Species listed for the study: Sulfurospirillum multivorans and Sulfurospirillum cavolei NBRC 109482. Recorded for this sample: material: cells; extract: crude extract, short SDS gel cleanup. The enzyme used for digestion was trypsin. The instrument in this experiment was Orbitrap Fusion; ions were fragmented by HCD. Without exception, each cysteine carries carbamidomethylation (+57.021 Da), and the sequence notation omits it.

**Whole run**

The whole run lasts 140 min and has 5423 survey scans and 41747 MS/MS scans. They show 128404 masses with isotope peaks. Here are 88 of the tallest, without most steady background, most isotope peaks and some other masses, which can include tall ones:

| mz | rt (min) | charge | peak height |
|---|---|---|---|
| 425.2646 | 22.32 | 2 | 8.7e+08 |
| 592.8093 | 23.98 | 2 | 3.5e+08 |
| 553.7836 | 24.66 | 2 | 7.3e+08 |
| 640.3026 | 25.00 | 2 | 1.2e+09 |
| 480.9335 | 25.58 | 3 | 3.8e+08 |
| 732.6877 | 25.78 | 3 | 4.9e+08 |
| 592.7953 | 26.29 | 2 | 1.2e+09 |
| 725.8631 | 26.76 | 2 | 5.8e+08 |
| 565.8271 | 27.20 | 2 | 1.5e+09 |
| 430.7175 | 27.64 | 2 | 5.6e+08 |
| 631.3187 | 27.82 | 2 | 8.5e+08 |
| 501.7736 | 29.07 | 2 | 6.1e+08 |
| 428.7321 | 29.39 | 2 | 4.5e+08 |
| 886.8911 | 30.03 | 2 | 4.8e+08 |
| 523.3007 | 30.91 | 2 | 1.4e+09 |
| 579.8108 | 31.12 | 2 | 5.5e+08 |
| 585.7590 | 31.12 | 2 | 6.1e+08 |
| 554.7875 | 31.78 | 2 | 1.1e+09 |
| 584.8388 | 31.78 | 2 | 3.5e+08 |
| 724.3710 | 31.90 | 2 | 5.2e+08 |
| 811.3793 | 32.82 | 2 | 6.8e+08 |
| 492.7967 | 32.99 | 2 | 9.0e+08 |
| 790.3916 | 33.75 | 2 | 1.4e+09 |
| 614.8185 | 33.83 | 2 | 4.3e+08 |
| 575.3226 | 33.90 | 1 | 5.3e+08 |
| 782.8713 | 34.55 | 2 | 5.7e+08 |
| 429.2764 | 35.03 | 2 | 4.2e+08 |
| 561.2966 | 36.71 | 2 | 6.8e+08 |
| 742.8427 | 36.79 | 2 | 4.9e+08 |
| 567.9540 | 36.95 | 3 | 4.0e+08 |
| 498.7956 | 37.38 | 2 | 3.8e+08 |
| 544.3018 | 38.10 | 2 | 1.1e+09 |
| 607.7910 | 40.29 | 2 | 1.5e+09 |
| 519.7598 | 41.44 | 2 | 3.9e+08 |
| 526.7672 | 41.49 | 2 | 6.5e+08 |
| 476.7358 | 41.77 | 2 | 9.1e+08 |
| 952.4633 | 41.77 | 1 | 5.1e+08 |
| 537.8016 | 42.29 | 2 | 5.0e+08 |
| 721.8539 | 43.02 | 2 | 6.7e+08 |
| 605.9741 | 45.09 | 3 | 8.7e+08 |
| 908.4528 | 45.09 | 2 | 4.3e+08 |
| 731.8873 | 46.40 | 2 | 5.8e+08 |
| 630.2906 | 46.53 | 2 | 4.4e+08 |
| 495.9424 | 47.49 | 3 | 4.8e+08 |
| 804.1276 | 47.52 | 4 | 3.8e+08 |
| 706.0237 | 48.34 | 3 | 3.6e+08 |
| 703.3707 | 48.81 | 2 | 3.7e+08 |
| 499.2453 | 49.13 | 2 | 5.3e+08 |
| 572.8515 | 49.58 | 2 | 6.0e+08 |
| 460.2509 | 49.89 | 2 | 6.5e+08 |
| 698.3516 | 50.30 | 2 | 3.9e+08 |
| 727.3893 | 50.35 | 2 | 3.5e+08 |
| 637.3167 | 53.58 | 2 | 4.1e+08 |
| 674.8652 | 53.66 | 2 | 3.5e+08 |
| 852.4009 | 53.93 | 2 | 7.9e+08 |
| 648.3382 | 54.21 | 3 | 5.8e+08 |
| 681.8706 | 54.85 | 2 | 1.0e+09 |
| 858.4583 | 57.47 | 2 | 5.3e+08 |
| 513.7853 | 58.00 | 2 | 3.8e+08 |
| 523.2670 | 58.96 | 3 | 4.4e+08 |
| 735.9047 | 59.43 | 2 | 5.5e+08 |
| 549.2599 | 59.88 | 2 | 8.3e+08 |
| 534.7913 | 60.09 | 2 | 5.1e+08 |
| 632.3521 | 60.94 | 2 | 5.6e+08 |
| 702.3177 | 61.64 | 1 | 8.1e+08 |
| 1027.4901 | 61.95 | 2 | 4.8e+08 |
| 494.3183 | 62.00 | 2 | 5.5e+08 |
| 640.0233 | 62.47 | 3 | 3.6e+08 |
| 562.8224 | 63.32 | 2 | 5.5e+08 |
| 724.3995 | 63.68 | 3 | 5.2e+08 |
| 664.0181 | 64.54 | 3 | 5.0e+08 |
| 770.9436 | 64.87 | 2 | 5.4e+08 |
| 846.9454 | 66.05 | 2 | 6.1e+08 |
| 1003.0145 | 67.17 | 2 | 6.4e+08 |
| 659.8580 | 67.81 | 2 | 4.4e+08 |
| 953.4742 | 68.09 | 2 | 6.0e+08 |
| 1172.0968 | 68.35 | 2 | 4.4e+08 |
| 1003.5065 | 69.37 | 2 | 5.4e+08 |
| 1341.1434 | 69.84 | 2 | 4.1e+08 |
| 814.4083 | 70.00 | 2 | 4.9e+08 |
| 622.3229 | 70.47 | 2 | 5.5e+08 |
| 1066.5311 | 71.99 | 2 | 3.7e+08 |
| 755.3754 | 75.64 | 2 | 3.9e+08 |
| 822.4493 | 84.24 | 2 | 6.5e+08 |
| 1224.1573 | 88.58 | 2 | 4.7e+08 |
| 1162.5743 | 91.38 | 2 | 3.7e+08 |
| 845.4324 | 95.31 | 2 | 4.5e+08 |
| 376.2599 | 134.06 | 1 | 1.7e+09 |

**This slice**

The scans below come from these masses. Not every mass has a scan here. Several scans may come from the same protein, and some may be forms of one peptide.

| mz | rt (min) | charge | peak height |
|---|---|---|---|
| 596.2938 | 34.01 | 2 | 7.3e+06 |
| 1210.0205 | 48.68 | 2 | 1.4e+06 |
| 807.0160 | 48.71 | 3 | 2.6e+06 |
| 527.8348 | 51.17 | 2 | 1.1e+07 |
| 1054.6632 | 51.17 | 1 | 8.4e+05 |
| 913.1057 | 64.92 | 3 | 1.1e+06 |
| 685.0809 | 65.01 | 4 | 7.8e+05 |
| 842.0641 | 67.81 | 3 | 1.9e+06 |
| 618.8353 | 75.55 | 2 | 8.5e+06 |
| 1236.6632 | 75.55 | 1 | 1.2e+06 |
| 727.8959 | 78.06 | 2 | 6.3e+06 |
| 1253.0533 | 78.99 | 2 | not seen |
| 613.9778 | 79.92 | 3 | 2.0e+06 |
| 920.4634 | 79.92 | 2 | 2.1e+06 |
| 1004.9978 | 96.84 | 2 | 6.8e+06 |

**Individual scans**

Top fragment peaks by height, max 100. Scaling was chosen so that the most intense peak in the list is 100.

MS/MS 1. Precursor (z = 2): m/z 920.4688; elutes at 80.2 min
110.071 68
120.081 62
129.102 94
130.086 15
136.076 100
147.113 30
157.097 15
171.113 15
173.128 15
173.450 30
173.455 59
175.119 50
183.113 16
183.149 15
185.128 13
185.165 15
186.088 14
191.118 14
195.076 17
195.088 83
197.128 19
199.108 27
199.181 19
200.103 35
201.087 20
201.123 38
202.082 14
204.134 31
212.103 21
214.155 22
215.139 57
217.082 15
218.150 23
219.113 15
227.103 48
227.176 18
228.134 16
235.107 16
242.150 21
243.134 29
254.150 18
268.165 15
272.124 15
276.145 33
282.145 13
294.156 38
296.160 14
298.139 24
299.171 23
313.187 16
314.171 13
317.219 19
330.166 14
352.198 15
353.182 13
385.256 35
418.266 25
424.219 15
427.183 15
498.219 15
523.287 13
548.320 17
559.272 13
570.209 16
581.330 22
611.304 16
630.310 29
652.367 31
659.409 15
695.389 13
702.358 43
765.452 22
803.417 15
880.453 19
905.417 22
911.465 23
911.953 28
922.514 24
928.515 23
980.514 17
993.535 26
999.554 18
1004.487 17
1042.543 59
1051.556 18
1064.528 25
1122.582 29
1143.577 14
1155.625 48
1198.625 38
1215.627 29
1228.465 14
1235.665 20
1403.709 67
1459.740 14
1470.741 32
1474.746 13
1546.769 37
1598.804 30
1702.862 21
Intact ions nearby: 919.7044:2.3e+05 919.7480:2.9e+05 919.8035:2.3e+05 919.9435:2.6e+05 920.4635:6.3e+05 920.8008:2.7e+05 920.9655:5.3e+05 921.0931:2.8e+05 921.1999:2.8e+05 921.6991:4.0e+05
Annotation: 175.119 = y1 +R, 385.256 = y3 +PI, 548.320 = y4 +Y, 695.389 = y5 +F, 922.514 = y7 +NI, 1051.556 = y8 +E, 1198.625 = y9 +F, 1459.740 = y11 +NF, 1546.769 = y12 +S, 1702.862 = y14 +GV, 195.088 = b2 +HG, 294.156 = b3 +V, 276.145 = b3-18, 911.465 = precursor-18^2, 911.953 = precursor-17^2, 110.071 = Imm-H, 120.081 = Imm-F, 136.076 = Imm-Y
ID: HGVSNFFENIFYPIR (90%)

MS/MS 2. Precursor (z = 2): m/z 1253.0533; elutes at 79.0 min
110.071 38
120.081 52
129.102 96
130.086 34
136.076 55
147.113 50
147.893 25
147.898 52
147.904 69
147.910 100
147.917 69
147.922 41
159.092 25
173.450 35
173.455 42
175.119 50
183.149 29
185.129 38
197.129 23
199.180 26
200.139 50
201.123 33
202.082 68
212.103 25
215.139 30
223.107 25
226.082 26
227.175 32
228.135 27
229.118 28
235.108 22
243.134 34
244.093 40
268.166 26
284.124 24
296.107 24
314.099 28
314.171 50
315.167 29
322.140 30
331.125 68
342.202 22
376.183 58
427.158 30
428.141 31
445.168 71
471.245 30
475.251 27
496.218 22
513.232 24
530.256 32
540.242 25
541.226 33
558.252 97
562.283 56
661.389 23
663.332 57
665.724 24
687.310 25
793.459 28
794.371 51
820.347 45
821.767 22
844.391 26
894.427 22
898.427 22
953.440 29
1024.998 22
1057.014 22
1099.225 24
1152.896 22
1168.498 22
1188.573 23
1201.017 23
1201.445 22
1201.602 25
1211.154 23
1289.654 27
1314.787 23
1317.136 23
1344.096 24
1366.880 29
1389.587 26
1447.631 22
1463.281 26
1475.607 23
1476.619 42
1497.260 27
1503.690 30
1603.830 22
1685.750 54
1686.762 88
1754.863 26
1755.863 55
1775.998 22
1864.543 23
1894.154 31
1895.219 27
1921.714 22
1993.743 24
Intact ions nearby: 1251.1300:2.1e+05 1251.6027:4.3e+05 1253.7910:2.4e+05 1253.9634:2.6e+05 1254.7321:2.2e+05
Annotation: 147.113 = y1 +K, 376.183 = y3 +ND, 475.251 = y4 +V, 562.283 = y5 +S, 663.332 = y6 +T, 794.371 = y7 +M, 1168.498 = y10 +NEM, 1475.607 = y13 +SGY, 1685.750 = y15 +PL, 202.082 = b2 +NS, 331.125 = b3 +E, 445.168 = b4 +N, 558.252 = b5 +L, 820.347 = b7 +FD, 129.102 = y1-18, 130.086 = y1-17, 314.099 = b3-17, 427.158 = b4-18, 428.141 = b4-17, 540.242 = b5-18, 541.226 = b5-17, 687.310 = b6-18, 530.256 = a5, 120.081 = Imm-F, 136.076 = Imm-Y, 1686.762 = y15+i
ID: NSENLFDPLSGYNEMMTSVNDK (99%)

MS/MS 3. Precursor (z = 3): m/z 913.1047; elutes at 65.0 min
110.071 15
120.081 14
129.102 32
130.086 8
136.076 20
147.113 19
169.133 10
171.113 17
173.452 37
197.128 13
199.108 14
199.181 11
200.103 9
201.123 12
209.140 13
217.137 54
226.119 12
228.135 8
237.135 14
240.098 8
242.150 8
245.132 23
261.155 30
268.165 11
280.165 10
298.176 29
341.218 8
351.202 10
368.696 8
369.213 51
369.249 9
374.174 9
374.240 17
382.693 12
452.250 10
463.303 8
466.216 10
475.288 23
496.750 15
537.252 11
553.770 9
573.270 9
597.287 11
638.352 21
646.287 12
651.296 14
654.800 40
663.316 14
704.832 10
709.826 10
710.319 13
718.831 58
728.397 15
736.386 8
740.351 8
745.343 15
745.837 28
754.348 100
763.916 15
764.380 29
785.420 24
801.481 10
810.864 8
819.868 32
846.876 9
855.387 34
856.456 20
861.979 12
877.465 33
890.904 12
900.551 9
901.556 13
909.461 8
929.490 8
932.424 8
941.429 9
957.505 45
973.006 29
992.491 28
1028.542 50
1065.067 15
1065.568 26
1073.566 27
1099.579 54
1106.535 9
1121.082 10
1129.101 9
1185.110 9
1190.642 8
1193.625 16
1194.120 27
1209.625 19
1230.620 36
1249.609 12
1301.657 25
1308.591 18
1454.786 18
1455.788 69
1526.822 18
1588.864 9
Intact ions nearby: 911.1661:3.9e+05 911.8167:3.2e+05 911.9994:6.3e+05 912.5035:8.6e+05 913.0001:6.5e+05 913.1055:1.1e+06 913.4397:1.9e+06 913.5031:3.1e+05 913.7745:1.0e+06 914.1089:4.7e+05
Annotation: 147.113 = y1 +K, 261.155 = y2 +N, 374.240 = y3 +I, 475.288 = y4 +T, 638.352 = y5 +Y, 785.420 = y6 +F, 856.456 = y7 +A, 957.505 = y8 +T, 1028.542 = y9 +A, 1099.579 = y10 +A, 1230.620 = y11 +M, 1301.657 = y12 +A, 466.216 = b4, 537.252 = b5 +A, 651.296 = b6 +N, 764.380 = b7 +L, 382.693 = b7^2, 877.465 = b8 +L, 992.491 = b9 +D, 496.750 = b9^2, 1106.535 = b10 +N, 553.770 = b10^2, 597.287 = b11^2 +S, 1308.591 = b12 +D, 654.800 = b12^2, 718.831 = b13^2 +Q, 754.348 = b14^2 +A, 819.868 = b15^2 +M, 855.387 = b16^2 +A, 890.904 = b17^2 +A, 941.429 = b18^2 +T, 129.102 = y1-18, 130.086 = y1-17, 646.287 = b12-17^2, 709.826 = b13-18^2, 710.319 = b13-17^2, 745.343 = b14-18^2, 745.837 = b14-17^2, 810.864 = b15-18^2, 846.876 = b16-17^2, 932.424 = b18-18^2, 736.386 = a7, 200.103 = QA internal, 228.135 = NL internal, 341.218 = NLL internal, 110.071 = Imm-H, 120.081 = Imm-F, 136.076 = Imm-Y
ID: GRHDANLLDNSDQAMAATAFYTINK (99%)

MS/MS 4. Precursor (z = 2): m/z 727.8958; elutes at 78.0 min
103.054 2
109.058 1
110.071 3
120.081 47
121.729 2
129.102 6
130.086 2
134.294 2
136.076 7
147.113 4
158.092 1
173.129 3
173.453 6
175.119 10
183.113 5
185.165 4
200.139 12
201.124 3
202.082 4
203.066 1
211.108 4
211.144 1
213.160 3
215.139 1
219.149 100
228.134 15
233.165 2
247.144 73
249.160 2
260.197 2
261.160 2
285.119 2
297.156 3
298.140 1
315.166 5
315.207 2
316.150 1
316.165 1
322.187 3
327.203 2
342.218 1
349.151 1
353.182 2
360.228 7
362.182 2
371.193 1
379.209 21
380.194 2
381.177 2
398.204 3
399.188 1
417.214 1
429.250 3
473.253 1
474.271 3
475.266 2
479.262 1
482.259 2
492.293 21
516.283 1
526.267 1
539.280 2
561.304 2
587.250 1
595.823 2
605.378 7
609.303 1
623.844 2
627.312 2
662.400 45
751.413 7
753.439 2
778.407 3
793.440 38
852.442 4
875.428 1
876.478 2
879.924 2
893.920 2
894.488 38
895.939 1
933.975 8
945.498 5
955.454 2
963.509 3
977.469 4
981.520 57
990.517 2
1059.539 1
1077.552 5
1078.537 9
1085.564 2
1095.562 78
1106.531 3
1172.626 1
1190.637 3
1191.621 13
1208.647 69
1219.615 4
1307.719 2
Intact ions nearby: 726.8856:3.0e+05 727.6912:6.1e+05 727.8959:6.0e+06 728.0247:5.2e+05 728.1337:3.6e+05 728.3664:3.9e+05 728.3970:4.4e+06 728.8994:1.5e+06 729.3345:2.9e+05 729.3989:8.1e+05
Annotation: 175.119 = y1 +R, 322.187 = y2 +F, 379.209 = y3 +G, 492.293 = y4 +L, 605.378 = y5 +I, 662.400 = y6 +G, 793.440 = y7 +M, 894.488 = y8 +T, 981.520 = y9 +S, 1095.562 = y10 +N, 1208.647 = y11 +L, 1307.719 = y12 +V, 247.144 = b2 +FV, 360.228 = b3 +L, 474.271 = b4 +N, 561.304 = b5 +S, 158.092 = y1-17, 362.182 = y3-17, 475.266 = y4-17, 876.478 = y8-18, 482.259 = y9-18^2, 1077.552 = y10-18, 1078.537 = y10-17, 539.280 = y10-18^2, 1190.637 = y11-18, 1191.621 = y11-17, 595.823 = y11-18^2, 342.218 = b3-18, 219.149 = a2, 185.165 = VL-28 internal, 200.139 = LN-28 internal, 202.082 = NS internal, 213.160 = VL internal, 228.134 = LN internal, 297.156 = LNS-18 internal, 315.166 = LNS internal, 327.203 = VLN internal, 120.081 = Imm-F
ID: FVLNSTMGILGFR (99%)

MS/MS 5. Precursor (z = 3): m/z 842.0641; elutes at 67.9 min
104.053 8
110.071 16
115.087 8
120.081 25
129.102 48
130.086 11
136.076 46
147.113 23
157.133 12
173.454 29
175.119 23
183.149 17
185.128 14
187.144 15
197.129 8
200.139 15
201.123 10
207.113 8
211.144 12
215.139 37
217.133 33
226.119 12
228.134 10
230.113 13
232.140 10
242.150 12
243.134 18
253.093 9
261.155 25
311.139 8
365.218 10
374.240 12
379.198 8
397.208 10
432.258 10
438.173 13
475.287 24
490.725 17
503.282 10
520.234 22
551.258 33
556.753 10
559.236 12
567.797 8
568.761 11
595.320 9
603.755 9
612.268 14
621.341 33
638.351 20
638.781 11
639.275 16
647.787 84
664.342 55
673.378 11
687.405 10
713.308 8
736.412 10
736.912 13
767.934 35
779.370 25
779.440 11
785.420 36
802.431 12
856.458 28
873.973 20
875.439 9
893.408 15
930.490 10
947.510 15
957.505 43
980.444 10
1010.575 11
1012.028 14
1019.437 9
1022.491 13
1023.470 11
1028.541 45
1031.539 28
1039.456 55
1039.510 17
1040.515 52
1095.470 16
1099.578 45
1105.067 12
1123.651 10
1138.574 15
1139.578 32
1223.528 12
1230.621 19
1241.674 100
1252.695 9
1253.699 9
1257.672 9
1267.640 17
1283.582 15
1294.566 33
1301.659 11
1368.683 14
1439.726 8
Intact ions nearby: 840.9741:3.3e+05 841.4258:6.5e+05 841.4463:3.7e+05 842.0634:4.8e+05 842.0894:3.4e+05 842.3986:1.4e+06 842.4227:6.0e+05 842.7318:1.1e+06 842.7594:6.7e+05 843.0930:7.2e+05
Compared with scan 3, the neutral mass is about 213.12 Da lighter. The peaks in common include that scan's y5, y6, y7, y8, y9, y10, y11 and y12. Moved by the same mass: that scan's b4 to 253.093 (b2 here), b6 to 438.173 (b4 here), b7 to 551.258 (b5 here), b8 to 664.342 (b6 here), b9 to 779.370 (b7 here).
Annotation: 147.113 = y1 +K, 261.155 = y2 +N, 374.240 = y3 +I, 475.287 = y4 +T, 638.351 = y5 +Y, 785.420 = y6 +F, 856.458 = y7 +A, 957.505 = y8 +T, 1028.541 = y9 +A, 1099.578 = y10 +A, 1230.621 = y11 +M, 1301.659 = y12 +A, 253.093 = b2 +HD, 438.173 = b4 +AN, 551.258 = b5 +L, 664.342 = b6 +L, 779.370 = b7 +D, 893.408 = b8 +N, 980.444 = b9 +S, 490.725 = b9^2, 1095.470 = b10 +D, 1223.528 = b11 +Q, 612.268 = b11^2, 1294.566 = b12 +A, 647.787 = b12^2, 713.308 = b13^2 +M, 129.102 = y1-18, 130.086 = y1-17, 603.755 = b11-17^2, 638.781 = b12-18^2, 639.275 = b12-17^2, 187.144 = TI-28 internal, 197.129 = TI-18 internal, 200.139 = NL-28 internal, 215.139 = TI internal, 228.134 = NL internal, 311.139 = FY internal, 104.053 = Imm-M, 110.071 = Imm-H, 120.081 = Imm-F, 136.076 = Imm-Y
ID: HDANLLDNSDQAMAATAFYTINK (99%)

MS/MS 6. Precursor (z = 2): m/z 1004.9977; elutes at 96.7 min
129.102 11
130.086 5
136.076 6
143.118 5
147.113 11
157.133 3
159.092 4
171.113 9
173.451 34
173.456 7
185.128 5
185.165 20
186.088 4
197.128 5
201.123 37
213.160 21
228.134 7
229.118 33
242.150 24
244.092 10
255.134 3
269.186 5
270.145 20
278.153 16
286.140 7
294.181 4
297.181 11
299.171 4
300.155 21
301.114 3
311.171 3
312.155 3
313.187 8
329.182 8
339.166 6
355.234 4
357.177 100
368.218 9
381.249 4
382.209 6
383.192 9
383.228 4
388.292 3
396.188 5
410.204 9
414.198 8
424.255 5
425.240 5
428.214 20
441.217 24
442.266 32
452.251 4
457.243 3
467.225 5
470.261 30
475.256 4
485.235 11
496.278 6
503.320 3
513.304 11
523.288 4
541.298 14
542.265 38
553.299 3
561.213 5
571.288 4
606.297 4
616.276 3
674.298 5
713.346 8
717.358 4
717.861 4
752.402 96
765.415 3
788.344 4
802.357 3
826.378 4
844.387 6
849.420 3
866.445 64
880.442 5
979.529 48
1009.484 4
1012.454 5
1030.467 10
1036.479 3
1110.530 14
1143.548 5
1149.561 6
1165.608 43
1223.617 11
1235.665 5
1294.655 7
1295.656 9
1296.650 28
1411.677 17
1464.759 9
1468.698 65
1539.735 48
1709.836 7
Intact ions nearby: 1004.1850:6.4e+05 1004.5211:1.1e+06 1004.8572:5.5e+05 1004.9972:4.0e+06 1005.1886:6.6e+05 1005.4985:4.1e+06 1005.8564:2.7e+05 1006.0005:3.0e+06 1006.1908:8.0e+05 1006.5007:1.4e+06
Annotation: 147.113 = y1 +K, 278.153 = y2 +M, 441.217 = y3 +Y, 542.265 = y4 +T, 752.402 = y6 +PI, 866.445 = y7 +N, 979.529 = y8 +L, 1165.608 = y9 +W, 1296.650 = y10 +M, 1411.677 = y11 +D, 1468.698 = y12 +G, 1539.735 = y13 +A, 1709.836 = y15 +GL, 229.118 = b2 +DI, 300.155 = b3 +A, 357.177 = b4 +G, 470.261 = b5 +L, 541.298 = b6 +A, 713.346 = b8 +GD, 844.387 = b9 +M, 1030.467 = b10 +W, 1143.548 = b11 +L, 129.102 = y1-18, 130.086 = y1-17, 849.420 = y7-17, 339.166 = b4-18, 452.251 = b5-18, 523.288 = b6-18, 826.378 = b9-18, 1012.454 = b10-18, 201.123 = a2, 329.182 = a4, 442.266 = a5, 513.304 = a6, 143.118 = GL-28 internal, 157.133 = IA-28 internal, 171.113 = GL internal, 185.128 = IA internal, 228.134 = LN internal, 242.150 = IAG internal, 244.092 = AGD internal, 299.171 = GLAG internal, 313.187 = AGLA internal, 355.234 = IAGL internal, 475.256 = PITY internal, 606.297 = PITYM internal, 136.076 = Imm-Y, 159.092 = Imm-W
ID: DIAGLAGDMWLNPITYMK (99%)

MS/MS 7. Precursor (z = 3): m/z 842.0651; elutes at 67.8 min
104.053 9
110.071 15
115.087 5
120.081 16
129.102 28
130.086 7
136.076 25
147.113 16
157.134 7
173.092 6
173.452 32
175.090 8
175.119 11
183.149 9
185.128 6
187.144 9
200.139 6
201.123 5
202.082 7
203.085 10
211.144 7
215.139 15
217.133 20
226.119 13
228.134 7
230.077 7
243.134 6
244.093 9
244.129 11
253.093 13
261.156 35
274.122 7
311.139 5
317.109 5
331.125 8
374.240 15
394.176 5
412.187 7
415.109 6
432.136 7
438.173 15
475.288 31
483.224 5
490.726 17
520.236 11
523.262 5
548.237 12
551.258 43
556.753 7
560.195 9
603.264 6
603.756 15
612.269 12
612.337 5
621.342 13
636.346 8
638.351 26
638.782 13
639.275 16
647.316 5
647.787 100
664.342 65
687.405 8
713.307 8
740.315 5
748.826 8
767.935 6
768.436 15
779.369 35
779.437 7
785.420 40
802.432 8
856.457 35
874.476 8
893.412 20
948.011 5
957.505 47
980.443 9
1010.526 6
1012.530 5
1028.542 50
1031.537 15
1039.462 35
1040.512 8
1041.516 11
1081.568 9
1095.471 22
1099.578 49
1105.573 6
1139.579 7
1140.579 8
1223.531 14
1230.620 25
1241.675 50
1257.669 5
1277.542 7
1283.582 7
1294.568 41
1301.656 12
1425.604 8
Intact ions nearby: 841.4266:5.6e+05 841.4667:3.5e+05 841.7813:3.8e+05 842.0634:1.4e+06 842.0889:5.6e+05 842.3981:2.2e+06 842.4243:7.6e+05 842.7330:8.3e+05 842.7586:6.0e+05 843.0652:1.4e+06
The same precursor as scan 5 and at about the same time. Recurring here: scan 5's y5, y6, y7, y8, y9, y10, y11 and y12.
Annotation: 147.113 = y1 +K, 261.156 = y2 +N, 374.240 = y3 +I, 475.288 = y4 +T, 638.351 = y5 +Y, 785.420 = y6 +F, 856.457 = y7 +A, 957.505 = y8 +T, 1028.542 = y9 +A, 1099.578 = y10 +A, 1230.620 = y11 +M, 1301.656 = y12 +A, 253.093 = b2 +HD, 438.173 = b4 +AN, 551.258 = b5 +L, 664.342 = b6 +L, 779.369 = b7 +D, 893.412 = b8 +N, 980.443 = b9 +S, 490.726 = b9^2, 1095.471 = b10 +D, 548.237 = b10^2, 1223.531 = b11 +Q, 612.269 = b11^2, 1294.568 = b12 +A, 647.787 = b12^2, 1425.604 = b13 +M, 713.307 = b13^2, 748.826 = b14^2 +A, 129.102 = y1-18, 130.086 = y1-17, 244.129 = y2-17, 1010.526 = y9-18, 1081.568 = y10-18, 647.316 = b6-17, 603.264 = b11-18^2, 603.756 = b11-17^2, 1277.542 = b12-17, 638.782 = b12-18^2, 639.275 = b12-17^2, 740.315 = b14-17^2, 523.262 = a5, 636.346 = a6, 173.092 = AT internal, 175.090 = AM-28 internal, 187.144 = TI-28 internal, 200.139 = NL-28 internal, 202.082 = NS internal, 203.085 = AM internal, 215.139 = TI internal, 228.134 = NL internal, 230.077 = DN internal, 244.093 = DQ internal, 274.122 = AMA internal, 311.139 = FY internal, 317.109 = DNS internal, 331.125 = SDQ internal, 394.176 = FYT-18 internal, 412.187 = FYT internal, 432.136 = DNSD internal, 483.224 = TAFY internal, 104.053 = Imm-M, 110.071 = Imm-H, 120.081 = Imm-F, 136.076 = Imm-Y
ID: HDANLLDNSDQAMAATAFYTINK (99%)

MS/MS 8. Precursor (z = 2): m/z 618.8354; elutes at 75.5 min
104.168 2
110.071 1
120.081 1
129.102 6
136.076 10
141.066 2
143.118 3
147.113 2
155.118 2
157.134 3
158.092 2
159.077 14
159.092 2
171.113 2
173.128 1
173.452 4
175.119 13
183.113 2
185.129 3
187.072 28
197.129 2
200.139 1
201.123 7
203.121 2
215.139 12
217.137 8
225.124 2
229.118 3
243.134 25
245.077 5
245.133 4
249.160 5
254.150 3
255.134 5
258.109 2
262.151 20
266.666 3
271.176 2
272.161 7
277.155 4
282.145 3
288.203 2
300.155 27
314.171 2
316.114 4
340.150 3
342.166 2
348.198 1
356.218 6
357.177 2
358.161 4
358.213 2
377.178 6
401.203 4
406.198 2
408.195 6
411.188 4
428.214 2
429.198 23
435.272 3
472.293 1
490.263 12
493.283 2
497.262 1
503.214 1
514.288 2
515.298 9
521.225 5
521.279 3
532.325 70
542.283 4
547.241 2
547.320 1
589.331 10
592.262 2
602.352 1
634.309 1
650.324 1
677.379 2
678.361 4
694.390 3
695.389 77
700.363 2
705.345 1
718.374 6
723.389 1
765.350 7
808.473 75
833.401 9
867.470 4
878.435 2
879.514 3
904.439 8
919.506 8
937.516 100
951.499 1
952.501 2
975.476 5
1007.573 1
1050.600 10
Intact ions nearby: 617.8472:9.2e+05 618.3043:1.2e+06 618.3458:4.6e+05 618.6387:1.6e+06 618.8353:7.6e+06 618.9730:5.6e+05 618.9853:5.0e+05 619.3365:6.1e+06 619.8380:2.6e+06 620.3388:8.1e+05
Annotation: 175.119 = y1 +R, 288.203 = y2 +L, 435.272 = y3 +F, 532.325 = y4 +P, 695.389 = y5 +Y, 348.198 = y5^2, 808.473 = y6 +L, 937.516 = y7 +E, 1050.600 = y8 +I, 187.072 = b2 +DA, 300.155 = b3 +I, 429.198 = b4 +E, 542.283 = b5 +L, 705.345 = b6 +Y, 158.092 = y1-17, 271.176 = y2-17, 515.298 = y4-17, 678.361 = y5-17, 919.506 = y7-18, 282.145 = b3-18, 411.188 = b4-18, 159.077 = a2, 272.161 = a3, 401.203 = a4, 514.288 = a5, 157.134 = AI-28 internal, 185.129 = AI internal, 215.139 = IE-28 internal, 225.124 = IE-18 internal, 243.134 = IE internal, 249.160 = LY-28 internal, 277.155 = LY internal, 314.171 = AIE internal, 356.218 = IEL internal, 358.213 = PFL internal, 406.198 = ELY internal, 120.081 = Imm-F, 136.076 = Imm-Y
ID: DAIELYPFLR (99%)
Apparently also in the isolation window: MIYIEDIAADEVLDSR, charge 3, m/z 618.31; its peaks: 245.133 = b2, 262.151 = y2, 377.178 = y3, 408.195 = b3, 490.263 = y4, 521.279 = b4, 589.331 = y5, 650.324 = b5, 718.374 = y6, 765.350 = b6, 833.401 = y7, 878.435 = b7, 904.439 = y8, 975.476 = y9

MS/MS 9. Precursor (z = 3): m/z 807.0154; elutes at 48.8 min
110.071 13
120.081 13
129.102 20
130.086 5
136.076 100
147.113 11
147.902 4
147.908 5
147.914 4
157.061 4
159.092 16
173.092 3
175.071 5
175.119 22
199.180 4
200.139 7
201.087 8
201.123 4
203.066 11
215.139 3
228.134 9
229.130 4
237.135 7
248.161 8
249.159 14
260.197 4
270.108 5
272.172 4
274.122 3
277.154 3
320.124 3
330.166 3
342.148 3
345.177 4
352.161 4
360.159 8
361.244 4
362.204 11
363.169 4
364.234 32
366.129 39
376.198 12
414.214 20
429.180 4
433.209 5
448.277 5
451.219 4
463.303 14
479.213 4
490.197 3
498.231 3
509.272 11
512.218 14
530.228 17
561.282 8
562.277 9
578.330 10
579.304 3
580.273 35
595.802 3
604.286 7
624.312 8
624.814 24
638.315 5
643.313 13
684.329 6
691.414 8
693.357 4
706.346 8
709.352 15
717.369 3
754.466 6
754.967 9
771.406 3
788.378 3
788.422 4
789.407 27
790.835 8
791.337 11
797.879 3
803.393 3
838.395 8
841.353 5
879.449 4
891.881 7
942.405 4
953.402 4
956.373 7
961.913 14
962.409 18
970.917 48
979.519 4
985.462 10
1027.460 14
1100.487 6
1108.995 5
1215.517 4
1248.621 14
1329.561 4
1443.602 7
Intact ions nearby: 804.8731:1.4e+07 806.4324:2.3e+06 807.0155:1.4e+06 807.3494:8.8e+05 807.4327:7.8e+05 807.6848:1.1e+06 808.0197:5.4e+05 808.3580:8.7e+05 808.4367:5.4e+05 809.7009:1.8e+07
Annotation: 147.113 = y1 +K, 248.161 = y2 +T, 362.204 = y3 +N, 509.272 = y4 +F, 638.315 = y5 +E, 709.352 = y6 +A, 838.395 = y7 +E, 985.462 = y8 +F, 1100.487 = y9 +D, 1215.517 = y10 +D, 1329.561 = y11 +N, 1443.602 = y12 +N, 790.835 = y13^2 +H, 841.353 = y14^2 +T, 891.881 = y15^2 +T, 942.405 = y16^2 +T, 970.917 = y17^2 +G, 1027.460 = y18^2 +I, 1108.995 = y19^2 +Y, 203.066 = b2 +SD, 366.129 = b3 +Y, 479.213 = b4 +I, 129.102 = y1-18, 130.086 = y1-17, 345.177 = y3-17, 173.092 = y3-17^2, 961.913 = y17-18^2, 962.409 = y17-17^2, 175.071 = a2, 451.219 = a4, 201.087 = EA internal, 249.159 = YI-28 internal, 277.154 = YI internal, 363.169 = FNT internal, 110.071 = Imm-H, 120.081 = Imm-F, 136.076 = Imm-Y, 791.337 = y13^2+i
ID: SDYIGTTTHNNDDFEAEFNTK (99%)

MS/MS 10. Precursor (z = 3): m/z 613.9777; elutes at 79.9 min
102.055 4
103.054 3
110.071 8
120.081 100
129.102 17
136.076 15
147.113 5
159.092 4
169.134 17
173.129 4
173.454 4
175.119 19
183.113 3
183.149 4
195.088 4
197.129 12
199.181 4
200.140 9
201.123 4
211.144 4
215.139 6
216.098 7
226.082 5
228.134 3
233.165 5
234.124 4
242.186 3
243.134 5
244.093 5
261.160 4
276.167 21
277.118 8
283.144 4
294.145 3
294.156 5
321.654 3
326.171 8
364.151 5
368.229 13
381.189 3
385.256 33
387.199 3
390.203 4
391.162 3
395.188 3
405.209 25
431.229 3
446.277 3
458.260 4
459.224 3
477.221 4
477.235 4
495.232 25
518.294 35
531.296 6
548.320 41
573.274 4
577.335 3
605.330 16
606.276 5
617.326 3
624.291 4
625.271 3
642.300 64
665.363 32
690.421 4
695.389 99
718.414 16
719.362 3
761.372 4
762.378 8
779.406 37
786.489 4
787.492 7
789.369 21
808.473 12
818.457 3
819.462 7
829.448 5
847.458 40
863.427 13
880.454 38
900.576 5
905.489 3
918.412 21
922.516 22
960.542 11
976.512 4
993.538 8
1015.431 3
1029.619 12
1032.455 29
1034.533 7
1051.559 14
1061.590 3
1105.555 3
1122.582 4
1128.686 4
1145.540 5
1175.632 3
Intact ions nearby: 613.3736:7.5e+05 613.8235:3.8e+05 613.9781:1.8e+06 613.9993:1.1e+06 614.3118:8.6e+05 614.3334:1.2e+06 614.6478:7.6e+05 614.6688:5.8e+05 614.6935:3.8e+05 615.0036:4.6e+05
The same neutral mass as scan 1, in a different charge state and at about the same time. Recurring here: scan 1's b2, b3, y1, y3, y4, y5, y7 and y8.
Annotation: 175.119 = y1 +R, 385.256 = y3 +PI, 548.320 = y4 +Y, 695.389 = y5 +F, 808.473 = y6 +I, 922.516 = y7 +N, 1051.559 = y8 +E, 195.088 = b2 +HG, 294.156 = b3 +V, 381.189 = b4 +S, 495.232 = b5 +N, 642.300 = b6 +F, 321.654 = b6^2, 789.369 = b7 +F, 395.188 = b7^2, 918.412 = b8 +E, 1032.455 = b9 +N, 1145.540 = b10 +I, 573.274 = b10^2, 368.229 = y3-17, 531.296 = y4-17, 905.489 = y7-17, 1034.533 = y8-17, 477.221 = b5-18, 624.291 = b6-18, 625.271 = b6-17, 1015.431 = b9-17, 761.372 = a7, 183.149 = PI-28 internal, 200.140 = NI-28 internal, 211.144 = PI internal, 216.098 = EN-28 internal, 226.082 = EN-18 internal, 228.134 = NI internal, 233.165 = IF-28 internal, 244.093 = EN internal, 261.160 = IF internal, 277.118 = FE internal, 391.162 = FEN internal, 102.055 = Imm-E, 110.071 = Imm-H, 120.081 = Imm-F, 136.076 = Imm-Y
ID: HGVSNFFENIFYPIR (99%)

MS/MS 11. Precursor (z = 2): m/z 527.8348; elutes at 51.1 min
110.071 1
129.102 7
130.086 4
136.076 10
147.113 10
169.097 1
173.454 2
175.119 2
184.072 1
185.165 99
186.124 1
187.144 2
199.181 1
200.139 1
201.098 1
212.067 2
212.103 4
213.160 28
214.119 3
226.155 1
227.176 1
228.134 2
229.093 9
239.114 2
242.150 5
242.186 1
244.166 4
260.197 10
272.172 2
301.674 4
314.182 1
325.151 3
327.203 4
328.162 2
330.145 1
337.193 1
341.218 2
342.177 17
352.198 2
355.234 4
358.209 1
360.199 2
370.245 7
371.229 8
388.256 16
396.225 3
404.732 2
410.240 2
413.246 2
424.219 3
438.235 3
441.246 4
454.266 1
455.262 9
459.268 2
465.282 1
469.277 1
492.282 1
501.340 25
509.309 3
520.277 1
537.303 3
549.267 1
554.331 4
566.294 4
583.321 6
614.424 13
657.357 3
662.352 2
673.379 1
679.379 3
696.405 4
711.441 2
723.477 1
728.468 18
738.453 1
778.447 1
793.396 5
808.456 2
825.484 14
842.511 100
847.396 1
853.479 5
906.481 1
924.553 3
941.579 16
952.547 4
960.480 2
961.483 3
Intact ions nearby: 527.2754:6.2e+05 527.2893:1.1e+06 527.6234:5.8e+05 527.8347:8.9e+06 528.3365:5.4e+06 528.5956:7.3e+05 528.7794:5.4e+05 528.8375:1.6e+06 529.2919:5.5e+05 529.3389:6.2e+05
Annotation: 147.113 = y1 +K, 260.197 = y2 +L, 388.256 = y3 +Q, 501.340 = y4 +L, 614.424 = y5 +L, 728.468 = y6 +N, 842.511 = y7 +N, 941.579 = y8 +V, 213.160 = b2 +LV, 327.203 = b3 +N, 441.246 = b4 +N, 554.331 = b5 +L, 129.102 = y1-18, 130.086 = y1-17, 242.186 = y2-18, 370.245 = y3-18, 371.229 = y3-17, 711.441 = y6-17, 825.484 = y7-17, 413.246 = y7-17^2, 924.553 = y8-17, 424.219 = b4-17, 537.303 = b5-17, 778.447 = b7-17, 185.165 = a2, 186.124 = VN-28 internal, 199.181 = LL-28 internal, 200.139 = NL-28 internal, 201.098 = NN-28 internal, 214.119 = VN internal, 227.176 = LL internal, 228.134 = NL internal, 229.093 = NN internal, 242.150 = LQ internal, 328.162 = VNN internal, 341.218 = NLL internal, 342.177 = NNL internal, 355.234 = LLQ internal, 455.262 = NNLL internal, 469.277 = NLLQ internal
ID: LVNNLLQLK (99%)

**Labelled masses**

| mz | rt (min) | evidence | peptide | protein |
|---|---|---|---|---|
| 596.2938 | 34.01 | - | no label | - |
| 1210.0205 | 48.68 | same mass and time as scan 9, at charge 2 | SDYIGTTTHNNDDFEAEFNTK | Outer membrane lipoprotein (A0AA86AJR8) |
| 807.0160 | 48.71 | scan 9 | SDYIGTTTHNNDDFEAEFNTK | Outer membrane lipoprotein (A0AA86AJR8) |
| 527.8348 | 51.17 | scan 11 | LVNNLLQLK | Outer membrane lipoprotein (A0AA86AJR8) |
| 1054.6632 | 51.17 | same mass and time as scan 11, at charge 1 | LVNNLLQLK | Outer membrane lipoprotein (A0AA86AJR8) |
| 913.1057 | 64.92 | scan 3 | GRHDANLLDNSDQAMAATAFYTINK | Outer membrane lipoprotein (A0AA86AJR8) |
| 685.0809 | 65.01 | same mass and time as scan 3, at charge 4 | GRHDANLLDNSDQAMAATAFYTINK | Outer membrane lipoprotein (A0AA86AJR8) |
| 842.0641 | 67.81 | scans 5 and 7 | HDANLLDNSDQAMAATAFYTINK | Outer membrane lipoprotein (A0AA86AJR8) |
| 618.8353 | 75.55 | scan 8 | DAIELYPFLR | Outer membrane lipoprotein (A0AA86AJR8) |
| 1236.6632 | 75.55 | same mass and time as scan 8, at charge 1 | DAIELYPFLR | Outer membrane lipoprotein (A0AA86AJR8) |
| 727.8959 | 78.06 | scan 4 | FVLNSTMGILGFR | Outer membrane lipoprotein (A0AA86AJR8) |
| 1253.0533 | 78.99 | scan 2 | NSENLFDPLSGYNEMMTSVNDK | Outer membrane lipoprotein (A0AA86AJR8) |
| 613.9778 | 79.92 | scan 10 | HGVSNFFENIFYPIR | Outer membrane lipoprotein (A0AA86AJR8) |
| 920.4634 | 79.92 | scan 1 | HGVSNFFENIFYPIR | Outer membrane lipoprotein (A0AA86AJR8) |
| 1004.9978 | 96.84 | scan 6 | DIAGLAGDMWLNPITYMK | Outer membrane lipoprotein (A0AA86AJR8) |

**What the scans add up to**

- Scans 1, 2, 3, 4, 5, 6, 7, 8, 9, 10 and 11: 9 peptides of Outer membrane lipoprotein (SMUL_0561, A0AA86AJR8). These scans cover residues 17-59, 82-105, 116-128, 171-213 and 227-236 of its 249 residues.